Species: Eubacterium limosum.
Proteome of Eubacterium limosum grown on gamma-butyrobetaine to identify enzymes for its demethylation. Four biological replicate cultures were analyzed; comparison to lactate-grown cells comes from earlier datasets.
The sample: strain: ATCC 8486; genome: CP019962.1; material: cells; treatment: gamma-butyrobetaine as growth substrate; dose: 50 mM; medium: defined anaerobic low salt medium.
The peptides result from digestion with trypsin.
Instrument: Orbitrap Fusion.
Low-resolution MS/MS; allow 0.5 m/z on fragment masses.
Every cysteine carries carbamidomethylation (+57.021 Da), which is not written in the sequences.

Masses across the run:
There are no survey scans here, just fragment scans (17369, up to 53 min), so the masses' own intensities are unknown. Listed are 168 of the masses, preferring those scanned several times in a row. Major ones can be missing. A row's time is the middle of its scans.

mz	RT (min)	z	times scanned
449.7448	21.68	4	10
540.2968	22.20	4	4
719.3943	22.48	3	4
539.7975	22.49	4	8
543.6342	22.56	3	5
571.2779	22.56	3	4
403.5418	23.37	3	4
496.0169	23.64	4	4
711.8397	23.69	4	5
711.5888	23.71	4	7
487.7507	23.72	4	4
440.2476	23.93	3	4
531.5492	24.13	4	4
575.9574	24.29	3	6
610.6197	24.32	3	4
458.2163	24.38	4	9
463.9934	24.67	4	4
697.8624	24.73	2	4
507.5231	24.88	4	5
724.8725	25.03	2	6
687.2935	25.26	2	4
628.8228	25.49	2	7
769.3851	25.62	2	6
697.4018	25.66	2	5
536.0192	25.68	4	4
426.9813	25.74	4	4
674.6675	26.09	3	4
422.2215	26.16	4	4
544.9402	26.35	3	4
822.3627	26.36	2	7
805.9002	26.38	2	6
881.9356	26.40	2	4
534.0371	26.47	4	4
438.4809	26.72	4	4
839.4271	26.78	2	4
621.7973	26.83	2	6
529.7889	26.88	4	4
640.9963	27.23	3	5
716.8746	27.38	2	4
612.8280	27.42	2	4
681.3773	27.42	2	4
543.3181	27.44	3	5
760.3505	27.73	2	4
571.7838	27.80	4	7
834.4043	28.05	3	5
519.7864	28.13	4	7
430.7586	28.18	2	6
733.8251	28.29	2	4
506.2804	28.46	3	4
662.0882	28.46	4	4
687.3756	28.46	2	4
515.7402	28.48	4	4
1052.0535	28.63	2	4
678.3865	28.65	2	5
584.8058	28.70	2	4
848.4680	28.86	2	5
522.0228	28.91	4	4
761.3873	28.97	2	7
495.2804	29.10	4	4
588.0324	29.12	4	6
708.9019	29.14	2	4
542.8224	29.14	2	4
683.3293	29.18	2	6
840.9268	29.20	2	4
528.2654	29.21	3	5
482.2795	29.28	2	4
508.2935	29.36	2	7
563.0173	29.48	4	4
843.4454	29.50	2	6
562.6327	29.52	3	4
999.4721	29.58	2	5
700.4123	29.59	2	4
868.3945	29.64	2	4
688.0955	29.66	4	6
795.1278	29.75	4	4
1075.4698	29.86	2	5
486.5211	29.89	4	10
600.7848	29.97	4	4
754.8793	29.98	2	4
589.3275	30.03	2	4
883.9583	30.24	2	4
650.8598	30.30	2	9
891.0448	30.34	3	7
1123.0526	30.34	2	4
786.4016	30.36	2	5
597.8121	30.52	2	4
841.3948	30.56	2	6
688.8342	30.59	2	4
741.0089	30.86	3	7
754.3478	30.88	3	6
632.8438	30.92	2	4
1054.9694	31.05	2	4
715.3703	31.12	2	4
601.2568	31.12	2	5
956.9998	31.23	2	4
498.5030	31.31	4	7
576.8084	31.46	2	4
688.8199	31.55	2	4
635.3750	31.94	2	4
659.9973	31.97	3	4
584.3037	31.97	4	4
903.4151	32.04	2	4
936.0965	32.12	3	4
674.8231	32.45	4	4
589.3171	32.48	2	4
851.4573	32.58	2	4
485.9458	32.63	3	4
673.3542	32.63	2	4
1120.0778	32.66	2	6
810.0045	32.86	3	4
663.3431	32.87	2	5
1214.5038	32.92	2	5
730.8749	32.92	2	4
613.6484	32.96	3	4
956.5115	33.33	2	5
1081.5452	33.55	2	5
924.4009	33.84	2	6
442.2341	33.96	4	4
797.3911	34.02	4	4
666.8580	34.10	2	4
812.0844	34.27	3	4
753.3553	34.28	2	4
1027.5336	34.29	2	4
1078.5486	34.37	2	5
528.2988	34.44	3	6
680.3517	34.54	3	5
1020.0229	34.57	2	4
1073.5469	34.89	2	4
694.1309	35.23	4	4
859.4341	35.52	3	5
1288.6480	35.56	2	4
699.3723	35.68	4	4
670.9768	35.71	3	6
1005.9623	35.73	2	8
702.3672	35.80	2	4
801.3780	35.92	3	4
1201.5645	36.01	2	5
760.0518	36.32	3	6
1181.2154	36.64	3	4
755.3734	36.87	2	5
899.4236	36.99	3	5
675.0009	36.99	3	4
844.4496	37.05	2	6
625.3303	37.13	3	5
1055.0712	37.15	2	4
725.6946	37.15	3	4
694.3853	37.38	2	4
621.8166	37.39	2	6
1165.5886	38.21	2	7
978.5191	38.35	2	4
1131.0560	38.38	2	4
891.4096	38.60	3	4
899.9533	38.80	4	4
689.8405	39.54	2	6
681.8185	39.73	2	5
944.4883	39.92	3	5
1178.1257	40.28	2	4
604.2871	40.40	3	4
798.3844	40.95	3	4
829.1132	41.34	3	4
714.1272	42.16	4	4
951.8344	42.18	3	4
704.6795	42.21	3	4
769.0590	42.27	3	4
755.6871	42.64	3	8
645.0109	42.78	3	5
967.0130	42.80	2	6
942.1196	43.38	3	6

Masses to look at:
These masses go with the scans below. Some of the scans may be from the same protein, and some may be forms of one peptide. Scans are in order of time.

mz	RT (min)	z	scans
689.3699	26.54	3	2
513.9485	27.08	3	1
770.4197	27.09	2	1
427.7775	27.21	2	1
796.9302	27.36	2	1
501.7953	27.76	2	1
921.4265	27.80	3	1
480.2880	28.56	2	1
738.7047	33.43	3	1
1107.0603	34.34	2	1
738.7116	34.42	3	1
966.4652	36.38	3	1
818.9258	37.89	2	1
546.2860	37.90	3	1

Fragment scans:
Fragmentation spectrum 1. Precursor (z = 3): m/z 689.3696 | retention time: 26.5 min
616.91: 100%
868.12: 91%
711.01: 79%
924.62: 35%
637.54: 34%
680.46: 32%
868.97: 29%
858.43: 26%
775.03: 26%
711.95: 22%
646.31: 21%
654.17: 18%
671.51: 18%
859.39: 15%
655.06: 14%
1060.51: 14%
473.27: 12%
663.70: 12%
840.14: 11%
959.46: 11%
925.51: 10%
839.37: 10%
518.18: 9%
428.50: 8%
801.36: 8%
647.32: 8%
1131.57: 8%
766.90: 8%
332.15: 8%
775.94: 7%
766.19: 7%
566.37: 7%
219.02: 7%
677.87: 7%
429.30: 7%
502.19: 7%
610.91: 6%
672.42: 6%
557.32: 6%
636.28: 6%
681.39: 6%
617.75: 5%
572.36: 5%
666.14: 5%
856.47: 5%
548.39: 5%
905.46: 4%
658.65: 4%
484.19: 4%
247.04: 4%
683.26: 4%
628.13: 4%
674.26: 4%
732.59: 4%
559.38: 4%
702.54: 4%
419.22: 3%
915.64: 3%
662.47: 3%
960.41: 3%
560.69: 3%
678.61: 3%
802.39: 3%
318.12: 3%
Possible identities:
1. AFIGEQPTAPVVPSDGQKPK, 0.99
Interpreted peaks: 219.02 = b2, 332.15 = b3, 518.18 = b5, 557.32 = y5, 616.91 = y18+++, 646.31 = b6, 647.32 = b6 13C, 662.47 = y13++, 711.01 = y14++, 775.03 = y15++ or b16-H2O++, 856.47 = y8, 868.12 = y17++, 924.62 = y18++

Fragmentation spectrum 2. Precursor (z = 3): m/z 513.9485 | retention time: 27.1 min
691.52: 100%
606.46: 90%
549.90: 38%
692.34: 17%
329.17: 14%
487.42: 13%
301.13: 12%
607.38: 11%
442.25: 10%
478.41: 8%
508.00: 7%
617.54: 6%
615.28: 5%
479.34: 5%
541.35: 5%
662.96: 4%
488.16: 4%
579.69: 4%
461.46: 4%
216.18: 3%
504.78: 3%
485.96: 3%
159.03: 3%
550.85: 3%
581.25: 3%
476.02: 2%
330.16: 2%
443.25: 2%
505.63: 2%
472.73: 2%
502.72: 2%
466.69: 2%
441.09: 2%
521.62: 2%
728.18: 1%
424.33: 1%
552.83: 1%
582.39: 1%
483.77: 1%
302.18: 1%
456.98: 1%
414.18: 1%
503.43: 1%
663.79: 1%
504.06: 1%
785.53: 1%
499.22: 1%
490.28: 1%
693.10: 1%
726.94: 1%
Possible identities:
1. SAGIIGAGGAGFPTHVK, 0.99
Interpreted peaks: 159.03 = b2, 216.18 = b3, 301.13 = a4, 329.17 = b4, 442.25 = b5, 443.25 = b5 13C, 485.96 = y10++, 508.00 = precursor-H2O+++, 549.90 = y12++, 581.25 = y5, 582.39 = y5 13C, 606.46 = y13++, 662.96 = y14++, 691.52 = y15++

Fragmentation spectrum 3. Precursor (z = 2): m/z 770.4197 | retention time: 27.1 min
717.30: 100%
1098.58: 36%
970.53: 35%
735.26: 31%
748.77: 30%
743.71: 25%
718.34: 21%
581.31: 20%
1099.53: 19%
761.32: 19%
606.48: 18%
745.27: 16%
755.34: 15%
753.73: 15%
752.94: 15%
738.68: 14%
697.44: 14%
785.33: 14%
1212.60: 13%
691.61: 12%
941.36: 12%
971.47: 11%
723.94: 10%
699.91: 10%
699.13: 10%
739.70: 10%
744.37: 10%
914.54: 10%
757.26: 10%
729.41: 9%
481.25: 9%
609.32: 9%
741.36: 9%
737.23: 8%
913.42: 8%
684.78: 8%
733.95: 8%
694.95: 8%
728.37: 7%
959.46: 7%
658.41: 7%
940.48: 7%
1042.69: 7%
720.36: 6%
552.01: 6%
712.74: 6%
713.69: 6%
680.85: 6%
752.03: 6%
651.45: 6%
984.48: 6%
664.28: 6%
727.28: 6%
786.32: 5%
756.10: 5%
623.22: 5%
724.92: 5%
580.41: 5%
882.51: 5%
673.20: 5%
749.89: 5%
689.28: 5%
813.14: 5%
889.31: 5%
Same neutral mass as scan 2, in a different charge state and at about the same time. The peaks in common include scan 2's y5, y13++ and y15++.
Possible identities:
1. SAGIIGAGGAGFPTHVK, 0.99
Interpreted peaks: 481.25 = b6-H2O, 581.31 = y5, 606.48 = y13++, 609.32 = b8-H2O, 691.61 = y15++, 697.44 = b16++, 728.37 = y6, 755.34 = b10, 761.32 = precursor-H2O++, 785.33 = y7, 786.32 = y7 13C, 913.42 = y9, 959.46 = b12, 970.53 = y10, 971.47 = y10 13C, 1098.58 = y12, 1099.53 = y12 13C

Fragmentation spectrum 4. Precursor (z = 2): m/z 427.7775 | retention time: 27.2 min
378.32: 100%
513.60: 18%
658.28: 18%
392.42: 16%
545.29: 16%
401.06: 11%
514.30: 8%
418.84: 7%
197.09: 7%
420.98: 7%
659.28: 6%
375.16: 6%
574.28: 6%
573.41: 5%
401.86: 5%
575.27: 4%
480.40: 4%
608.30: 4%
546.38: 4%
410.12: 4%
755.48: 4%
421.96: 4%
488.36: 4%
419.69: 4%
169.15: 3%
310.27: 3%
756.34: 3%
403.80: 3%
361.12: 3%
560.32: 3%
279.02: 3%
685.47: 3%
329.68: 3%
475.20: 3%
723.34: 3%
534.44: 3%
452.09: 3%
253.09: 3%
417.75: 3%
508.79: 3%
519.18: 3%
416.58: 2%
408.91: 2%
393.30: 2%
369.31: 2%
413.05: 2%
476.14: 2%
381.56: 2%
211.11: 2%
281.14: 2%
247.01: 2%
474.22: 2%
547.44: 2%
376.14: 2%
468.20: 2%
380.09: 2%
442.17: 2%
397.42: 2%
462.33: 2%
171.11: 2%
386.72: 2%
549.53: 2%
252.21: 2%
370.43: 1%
Possible identities:
1. VPLGITVR, 0.99
Interpreted peaks: 169.15 = a2, 197.09 = b2, 310.27 = b3, 375.16 = y3, 376.14 = y3 13C, 378.32 = y7++, 480.40 = b5, 488.36 = y4, 545.29 = y5, 546.38 = y5 13C, 658.28 = y6, 659.28 = y6 13C, 755.48 = y7

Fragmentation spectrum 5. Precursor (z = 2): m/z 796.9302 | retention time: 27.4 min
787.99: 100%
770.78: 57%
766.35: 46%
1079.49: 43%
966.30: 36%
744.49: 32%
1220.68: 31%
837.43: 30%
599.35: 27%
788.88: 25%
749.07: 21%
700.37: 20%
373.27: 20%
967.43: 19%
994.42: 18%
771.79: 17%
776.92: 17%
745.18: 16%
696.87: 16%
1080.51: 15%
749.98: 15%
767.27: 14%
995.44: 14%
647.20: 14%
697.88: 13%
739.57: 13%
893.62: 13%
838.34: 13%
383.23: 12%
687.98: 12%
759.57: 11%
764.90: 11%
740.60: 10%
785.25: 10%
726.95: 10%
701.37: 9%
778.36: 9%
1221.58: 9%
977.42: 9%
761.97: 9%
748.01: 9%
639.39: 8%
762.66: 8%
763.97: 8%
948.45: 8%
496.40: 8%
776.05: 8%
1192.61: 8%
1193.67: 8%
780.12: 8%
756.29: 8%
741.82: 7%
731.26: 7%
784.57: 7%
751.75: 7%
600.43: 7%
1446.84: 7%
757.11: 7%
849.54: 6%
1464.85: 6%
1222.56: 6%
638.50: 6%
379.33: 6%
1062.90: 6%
Possible identities:
1. LSVTLIEHTPEPEK, 0.99
Interpreted peaks: 373.27 = y3, 383.23 = b4-H2O, 496.40 = b5-H2O, 599.35 = y5, 600.43 = y5 13C, 638.50 = y11-H2O++, 696.87 = y12++, 700.37 = y6, 701.37 = y6 13C, 787.99 = precursor-H2O++, 837.43 = y7, 838.34 = y7 13C, 893.62 = b8, 948.45 = y8-H2O, 966.30 = y8, 967.43 = y8 13C, 1079.49 = y9, 1080.51 = y9 13C, 1192.61 = y10, 1220.68 = b11, 1221.58 = b11 13C, 1446.84 = b13

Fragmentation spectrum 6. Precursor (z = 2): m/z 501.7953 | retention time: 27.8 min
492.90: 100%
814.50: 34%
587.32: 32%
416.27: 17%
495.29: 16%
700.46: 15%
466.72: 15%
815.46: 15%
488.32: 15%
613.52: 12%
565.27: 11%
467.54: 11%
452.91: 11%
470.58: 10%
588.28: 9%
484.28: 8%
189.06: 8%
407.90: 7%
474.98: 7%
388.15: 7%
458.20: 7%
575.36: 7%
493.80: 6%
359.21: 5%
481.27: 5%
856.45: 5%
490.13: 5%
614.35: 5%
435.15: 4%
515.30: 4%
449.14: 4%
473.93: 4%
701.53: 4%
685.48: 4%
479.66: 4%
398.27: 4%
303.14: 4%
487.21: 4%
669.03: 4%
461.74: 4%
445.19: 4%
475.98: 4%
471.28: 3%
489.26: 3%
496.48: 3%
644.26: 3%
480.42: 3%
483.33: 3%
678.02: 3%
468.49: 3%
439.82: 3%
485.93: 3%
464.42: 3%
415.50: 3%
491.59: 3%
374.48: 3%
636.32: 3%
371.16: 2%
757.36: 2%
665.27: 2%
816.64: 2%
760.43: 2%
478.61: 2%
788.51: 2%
Possible identities:
1. STNLVEIVK, 0.99
Interpreted peaks: 189.06 = b2, 303.14 = b3, 359.21 = y3, 398.27 = b4-H2O, 416.27 = b4, 471.28 = y4-NH3, 488.32 = y4, 489.26 = y4 13C, 492.90 = precursor-H2O++, 515.30 = b5, 587.32 = y5, 588.28 = y5 13C, 644.26 = b6, 700.46 = y6, 701.53 = y6 13C, 757.36 = b7, 814.50 = y7, 815.46 = y7 13C, 856.45 = b8

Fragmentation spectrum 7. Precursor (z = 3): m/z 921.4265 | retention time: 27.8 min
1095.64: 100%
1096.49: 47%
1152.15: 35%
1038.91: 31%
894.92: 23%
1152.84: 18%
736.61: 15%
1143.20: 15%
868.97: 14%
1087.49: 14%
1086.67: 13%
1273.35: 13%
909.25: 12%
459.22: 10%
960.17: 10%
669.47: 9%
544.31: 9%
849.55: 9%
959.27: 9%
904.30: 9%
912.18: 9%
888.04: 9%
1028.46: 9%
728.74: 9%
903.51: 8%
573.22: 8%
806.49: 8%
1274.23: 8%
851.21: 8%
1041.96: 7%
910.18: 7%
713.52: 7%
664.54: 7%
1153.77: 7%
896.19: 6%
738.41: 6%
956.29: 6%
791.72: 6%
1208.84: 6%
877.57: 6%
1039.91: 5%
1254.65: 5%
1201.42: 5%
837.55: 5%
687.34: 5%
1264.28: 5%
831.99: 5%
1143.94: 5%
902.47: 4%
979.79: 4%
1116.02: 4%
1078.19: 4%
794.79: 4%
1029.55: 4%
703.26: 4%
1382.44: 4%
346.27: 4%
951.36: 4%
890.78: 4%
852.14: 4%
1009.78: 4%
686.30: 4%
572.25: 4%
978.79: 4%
Possible identities:
1. SEELINGTESTESNHQENTFEPIR as its M+1 isotope, 0.90
Interpreted peaks: 346.27 = b3, 459.22 = b4, 544.31 = a5, 572.25 = b5, 686.30 = b6, 736.61 = y12++, 894.92 = y15++, 959.27 = y16++, 1038.91 = y18++, 1086.67 = y19-H2O++, 1095.64 = y19++, 1143.20 = y20-H2O++, 1152.15 = y20++, 1208.84 = y21++, 1273.35 = y22++

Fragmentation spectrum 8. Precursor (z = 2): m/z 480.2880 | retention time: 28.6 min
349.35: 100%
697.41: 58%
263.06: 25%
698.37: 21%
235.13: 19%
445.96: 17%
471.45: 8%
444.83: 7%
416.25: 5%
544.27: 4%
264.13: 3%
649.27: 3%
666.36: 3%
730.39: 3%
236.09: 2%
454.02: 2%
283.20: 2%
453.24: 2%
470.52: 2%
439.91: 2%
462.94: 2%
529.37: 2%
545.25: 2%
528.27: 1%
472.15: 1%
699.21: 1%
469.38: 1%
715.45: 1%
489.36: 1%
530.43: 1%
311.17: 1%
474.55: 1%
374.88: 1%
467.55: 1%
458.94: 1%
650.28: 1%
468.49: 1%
Possible identities:
1. YVPAIGALR, 0.90
Interpreted peaks: 235.13 = a2, 263.06 = b2, 349.35 = y7++, 416.25 = y4, 471.45 = precursor-H2O++, 544.27 = b5, 545.25 = b5 13C, 697.41 = y7, 698.37 = y7 13C

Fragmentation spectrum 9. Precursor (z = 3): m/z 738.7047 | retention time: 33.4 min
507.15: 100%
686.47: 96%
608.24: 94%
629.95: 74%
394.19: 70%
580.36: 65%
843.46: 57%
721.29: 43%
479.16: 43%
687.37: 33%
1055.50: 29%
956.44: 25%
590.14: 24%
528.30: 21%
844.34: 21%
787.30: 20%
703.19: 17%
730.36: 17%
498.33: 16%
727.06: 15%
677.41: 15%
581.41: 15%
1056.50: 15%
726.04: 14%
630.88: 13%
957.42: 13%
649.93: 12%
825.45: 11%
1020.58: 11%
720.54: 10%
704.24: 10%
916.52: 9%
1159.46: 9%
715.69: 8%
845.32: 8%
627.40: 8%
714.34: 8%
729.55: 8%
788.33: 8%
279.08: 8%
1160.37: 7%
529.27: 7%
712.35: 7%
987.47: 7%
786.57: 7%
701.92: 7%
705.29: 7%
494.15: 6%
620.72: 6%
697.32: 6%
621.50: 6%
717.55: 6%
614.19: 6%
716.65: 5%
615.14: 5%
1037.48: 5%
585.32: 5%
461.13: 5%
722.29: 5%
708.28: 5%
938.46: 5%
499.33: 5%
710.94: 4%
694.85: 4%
Possible identities:
1. IDAEVDTVIVN(+0.98)GAECEPLLR, 0.90
Interpreted peaks: 394.19 = y6++, 494.15 = y8++, 498.33 = y4, 499.33 = y4 13C, 528.30 = b5 or b10++, 580.36 = y10++, 614.19 = b12++, 627.40 = y5, 629.95 = y11++, 649.93 = b13++, 677.41 = y12-H2O++, 686.47 = y12++, 714.34 = b14++, 727.06 = y13-H2O++, 786.57 = y14++, 787.30 = y6, 788.33 = y6 13C, 825.45 = b8-H2O, 843.46 = b8, 844.34 = b8 13C, 916.52 = y7, 938.46 = b9-H2O, 956.44 = b9, 957.42 = b9 13C, 987.47 = y8, 1020.58 = b19++, 1037.48 = b10-H2O, 1055.50 = b10, 1056.50 = b10 13C, 1159.46 = y10, 1160.37 = y10 13C

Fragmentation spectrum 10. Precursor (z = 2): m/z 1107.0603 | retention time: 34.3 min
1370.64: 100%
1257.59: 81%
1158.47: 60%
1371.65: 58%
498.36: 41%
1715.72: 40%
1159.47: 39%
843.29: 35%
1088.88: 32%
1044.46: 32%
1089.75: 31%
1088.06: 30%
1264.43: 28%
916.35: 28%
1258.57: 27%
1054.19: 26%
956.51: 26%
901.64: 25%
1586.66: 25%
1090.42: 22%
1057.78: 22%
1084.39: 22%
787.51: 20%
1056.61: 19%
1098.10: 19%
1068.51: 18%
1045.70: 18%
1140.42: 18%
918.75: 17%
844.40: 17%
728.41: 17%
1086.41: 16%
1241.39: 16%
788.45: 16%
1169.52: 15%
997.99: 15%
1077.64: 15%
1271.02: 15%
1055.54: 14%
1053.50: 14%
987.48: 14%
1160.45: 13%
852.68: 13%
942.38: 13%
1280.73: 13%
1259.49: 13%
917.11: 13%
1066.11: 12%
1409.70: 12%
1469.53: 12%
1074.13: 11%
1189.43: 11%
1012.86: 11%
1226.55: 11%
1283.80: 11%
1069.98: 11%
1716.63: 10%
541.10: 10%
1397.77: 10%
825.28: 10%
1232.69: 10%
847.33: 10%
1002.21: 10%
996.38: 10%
Compared with scan 9, the neutral mass is about 0.99 Da lighter. Recurring here: scan 9's b8, b9, b10, y4, y6, y7 and y8.
Possible identities:
1. IDAEVDTVIVNGAECEPLLR, 0.99
Interpreted peaks: 498.36 = y4, 787.51 = y6, 825.28 = b8-H2O, 843.29 = b8, 844.40 = b8 13C, 916.35 = y7, 956.51 = b9, 987.48 = y8, 1044.46 = y9, 1055.54 = b10, 1098.10 = precursor-H2O++, 1158.47 = y10, 1159.47 = y10 13C, 1169.52 = b11, 1226.55 = b12, 1257.59 = y11, 1258.57 = y11 13C, 1370.64 = y12, 1371.65 = y12 13C, 1409.70 = b14-NH3, 1586.66 = b15, 1715.72 = b16, 1716.63 = b16 13C

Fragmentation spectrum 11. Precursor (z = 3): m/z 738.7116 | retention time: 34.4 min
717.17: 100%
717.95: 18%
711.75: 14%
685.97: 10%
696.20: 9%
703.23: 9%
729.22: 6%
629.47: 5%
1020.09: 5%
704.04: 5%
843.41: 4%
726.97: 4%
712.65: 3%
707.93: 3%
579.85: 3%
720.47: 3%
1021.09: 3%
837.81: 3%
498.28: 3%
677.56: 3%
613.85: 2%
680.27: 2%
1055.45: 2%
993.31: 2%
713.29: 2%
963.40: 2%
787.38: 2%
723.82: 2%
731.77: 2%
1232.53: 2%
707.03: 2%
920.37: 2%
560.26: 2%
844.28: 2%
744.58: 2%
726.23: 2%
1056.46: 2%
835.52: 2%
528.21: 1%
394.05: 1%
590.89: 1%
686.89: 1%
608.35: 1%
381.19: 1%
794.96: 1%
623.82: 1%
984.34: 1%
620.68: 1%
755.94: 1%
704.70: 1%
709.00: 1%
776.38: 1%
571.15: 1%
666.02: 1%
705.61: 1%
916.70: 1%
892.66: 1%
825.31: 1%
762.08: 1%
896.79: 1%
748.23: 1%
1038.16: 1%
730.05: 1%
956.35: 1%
Possible identities:
1. IDAEVDTVIVNGAECEPLLR as its M+1 isotope, 0.90
Interpreted peaks: 498.28 = y4, 579.85 = y10++, 613.85 = b12++, 629.47 = y11++, 685.97 = y12++, 963.40 = b18++, 993.31 = y18++, 1020.09 = b19++, 1055.45 = b10, 1056.46 = b10 13C

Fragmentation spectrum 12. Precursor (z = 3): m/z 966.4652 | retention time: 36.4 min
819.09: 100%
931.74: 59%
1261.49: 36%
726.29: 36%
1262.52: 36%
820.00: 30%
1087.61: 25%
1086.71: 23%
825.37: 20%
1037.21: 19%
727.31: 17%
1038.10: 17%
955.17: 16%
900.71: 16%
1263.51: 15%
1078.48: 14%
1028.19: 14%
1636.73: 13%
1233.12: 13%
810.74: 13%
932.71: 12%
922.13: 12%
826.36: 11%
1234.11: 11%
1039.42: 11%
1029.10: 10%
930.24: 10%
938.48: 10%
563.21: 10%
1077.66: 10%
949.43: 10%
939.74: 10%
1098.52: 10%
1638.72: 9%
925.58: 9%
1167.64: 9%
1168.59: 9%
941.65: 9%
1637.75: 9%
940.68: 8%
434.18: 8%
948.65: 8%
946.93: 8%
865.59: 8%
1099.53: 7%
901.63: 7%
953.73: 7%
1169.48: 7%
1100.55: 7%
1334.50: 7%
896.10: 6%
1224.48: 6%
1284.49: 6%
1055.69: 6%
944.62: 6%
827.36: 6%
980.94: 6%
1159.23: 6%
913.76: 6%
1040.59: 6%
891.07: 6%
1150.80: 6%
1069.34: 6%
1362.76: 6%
Possible identities:
1. IDLHIMNNFYPAGDEQTLVYETTGR, 0.90
Interpreted peaks: 434.18 = y4, 563.21 = y5, 726.29 = y6, 727.31 = y6 13C, 819.09 = y15++, 825.37 = y7, 826.36 = y7 13C, 900.71 = y16++, 930.24 = b16++, 938.48 = y8, 980.94 = b17++, 1037.21 = b18++, 1039.42 = y9, 1040.59 = y9 13C, 1077.66 = b19-H2O++, 1086.71 = b19++, 1098.52 = b9, 1099.53 = b9 13C, 1159.23 = b20-H2O++, 1167.64 = y10, 1261.49 = b10, 1262.52 = b10 13C, 1636.73 = y15, 1637.75 = y15 13C

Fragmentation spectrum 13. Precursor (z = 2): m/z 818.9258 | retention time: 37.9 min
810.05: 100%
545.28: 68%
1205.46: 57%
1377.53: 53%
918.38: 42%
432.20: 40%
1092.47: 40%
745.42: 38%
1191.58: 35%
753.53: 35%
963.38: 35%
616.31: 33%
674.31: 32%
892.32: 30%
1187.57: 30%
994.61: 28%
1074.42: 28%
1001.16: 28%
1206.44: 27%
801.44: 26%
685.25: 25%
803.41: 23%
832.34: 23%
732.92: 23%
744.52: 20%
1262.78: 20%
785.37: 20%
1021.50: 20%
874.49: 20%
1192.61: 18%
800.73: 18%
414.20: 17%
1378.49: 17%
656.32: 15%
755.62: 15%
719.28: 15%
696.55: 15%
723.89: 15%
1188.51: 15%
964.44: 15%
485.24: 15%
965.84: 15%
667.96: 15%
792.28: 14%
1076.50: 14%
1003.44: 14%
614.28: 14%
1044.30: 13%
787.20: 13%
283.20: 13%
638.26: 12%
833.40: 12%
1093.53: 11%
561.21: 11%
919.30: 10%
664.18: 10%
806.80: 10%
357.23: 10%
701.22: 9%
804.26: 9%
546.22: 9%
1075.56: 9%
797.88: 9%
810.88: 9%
Possible identities:
1. TATTADLFAEALGDKL, 0.99
Interpreted peaks: 357.23 = b4-H2O or y3-H2O, 414.20 = y4-H2O, 432.20 = y4, 545.28 = y5, 546.22 = y5 13C, 561.21 = b6, 616.31 = y6, 656.32 = b7-H2O, 674.31 = b7, 732.92 = y14++, 745.42 = y7, 753.53 = b15++, 803.41 = b8-H2O, 804.26 = b8-H2O 13C, 810.05 = precursor-H2O++, 892.32 = b9, 963.38 = y9, 964.44 = y9 13C, 1003.44 = b10-H2O, 1021.50 = b10, 1074.42 = b11-H2O, 1075.56 = b11-H2O 13C, 1076.50 = y10, 1092.47 = b11, 1093.53 = b11 13C, 1187.57 = b12-H2O, 1188.51 = b12-H2O 13C, 1191.58 = y11, 1192.61 = y11 13C, 1205.46 = b12, 1206.44 = b12 13C, 1377.53 = b14, 1378.49 = b14 13C

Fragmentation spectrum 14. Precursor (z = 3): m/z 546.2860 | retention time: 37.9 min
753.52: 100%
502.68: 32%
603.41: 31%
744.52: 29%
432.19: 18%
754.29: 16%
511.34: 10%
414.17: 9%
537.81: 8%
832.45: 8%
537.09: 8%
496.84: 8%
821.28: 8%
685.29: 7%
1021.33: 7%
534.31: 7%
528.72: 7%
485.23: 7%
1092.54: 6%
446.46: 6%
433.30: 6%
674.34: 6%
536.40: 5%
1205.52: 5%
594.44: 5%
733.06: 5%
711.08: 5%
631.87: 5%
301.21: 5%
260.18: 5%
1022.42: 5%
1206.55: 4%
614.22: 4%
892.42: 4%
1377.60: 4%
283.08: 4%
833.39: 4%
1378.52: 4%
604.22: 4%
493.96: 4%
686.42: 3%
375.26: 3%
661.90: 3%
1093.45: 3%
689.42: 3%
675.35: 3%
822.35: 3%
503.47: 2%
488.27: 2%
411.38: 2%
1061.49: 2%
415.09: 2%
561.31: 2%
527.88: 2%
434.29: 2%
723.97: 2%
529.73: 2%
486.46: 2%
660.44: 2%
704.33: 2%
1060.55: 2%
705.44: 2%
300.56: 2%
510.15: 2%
The same neutral mass as scan 13, in a different charge state and at about the same time. Recurring here: that scan's b9, b10, b11, b12, b14, b15++, y4 and y14++.
Possible identities:
1. TATTADLFAEALGDKL, 0.99
Interpreted peaks: 260.18 = y2, 411.38 = b8++, 414.17 = y4-H2O, 415.09 = y4-H2O 13C, 432.19 = y4, 433.30 = y4 13C, 511.34 = b10++, 537.81 = b11-H2O++, 561.31 = b6, 603.41 = b12++, 674.34 = b7, 675.35 = b7 13C, 689.42 = b14++, 733.06 = y14++, 744.52 = b15-H2O++, 753.52 = b15++, 821.28 = b8, 822.35 = b8 13C, 892.42 = b9, 1021.33 = b10, 1022.42 = b10 13C, 1092.54 = b11, 1093.45 = b11 13C, 1205.52 = b12, 1206.55 = b12 13C, 1377.60 = b14, 1378.52 = b14 13C

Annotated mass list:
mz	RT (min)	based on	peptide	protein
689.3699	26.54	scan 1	AFIGEQPTAPVVPSDGQKPK	DUF4355 domain-containing protein (A0AAC9W1N4)
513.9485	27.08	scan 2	SAGIIGAGGAGFPTHVK	NADH dehydrogenase (A0AAC9W1Z3)
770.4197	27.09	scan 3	SAGIIGAGGAGFPTHVK	NADH dehydrogenase (A0AAC9W1Z3)
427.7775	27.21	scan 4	VPLGITVR	NADH dehydrogenase (A0AAC9W1Z3)
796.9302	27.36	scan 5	LSVTLIEHTPEPEK	thyX
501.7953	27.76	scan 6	STNLVEIVK	NADH dehydrogenase (A0AAC9W1Z3)
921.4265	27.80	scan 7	SEELINGTESTESNHQENTFEPIR as its M+1 isotope	DUF4355 domain-containing protein (A0AAC9W1N4)
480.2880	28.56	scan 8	YVPAIGALR	NADH dehydrogenase (A0AAC9W1Z3)
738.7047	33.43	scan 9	IDAEVDTVIVN(+0.98)GAECEPLLR	NADH dehydrogenase (A0AAC9W1Z3)
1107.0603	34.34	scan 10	IDAEVDTVIVNGAECEPLLR	NADH dehydrogenase (A0AAC9W1Z3)
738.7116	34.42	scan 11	IDAEVDTVIVNGAECEPLLR as its M+1 isotope	NADH dehydrogenase (A0AAC9W1Z3)
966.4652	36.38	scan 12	IDLHIMNNFYPAGDEQTLVYETTGR	NADH dehydrogenase (A0AAC9W1Z3)
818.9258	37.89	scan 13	TATTADLFAEALGDKL	DUF4355 domain-containing protein (A0AAC9W1N4)
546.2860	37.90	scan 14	TATTADLFAEALGDKL	DUF4355 domain-containing protein (A0AAC9W1N4)

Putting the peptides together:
- Scans 1, 7, 13 and 14: 3 peptides of DUF4355 domain-containing protein (B2M23_00020, A0AAC9W1N4). These scans cover residues 2-25, 127-146 and 149-164 of its 164 residues.
- Scans 2, 3, 4, 6, 8, 9, 10, 11 and 12: 6 peptides of NADH dehydrogenase (B2M23_06195, A0AAC9W1Z3). These scans cover residues 2-47, 84-92, 101-125 and 178-185 of its 441 residues.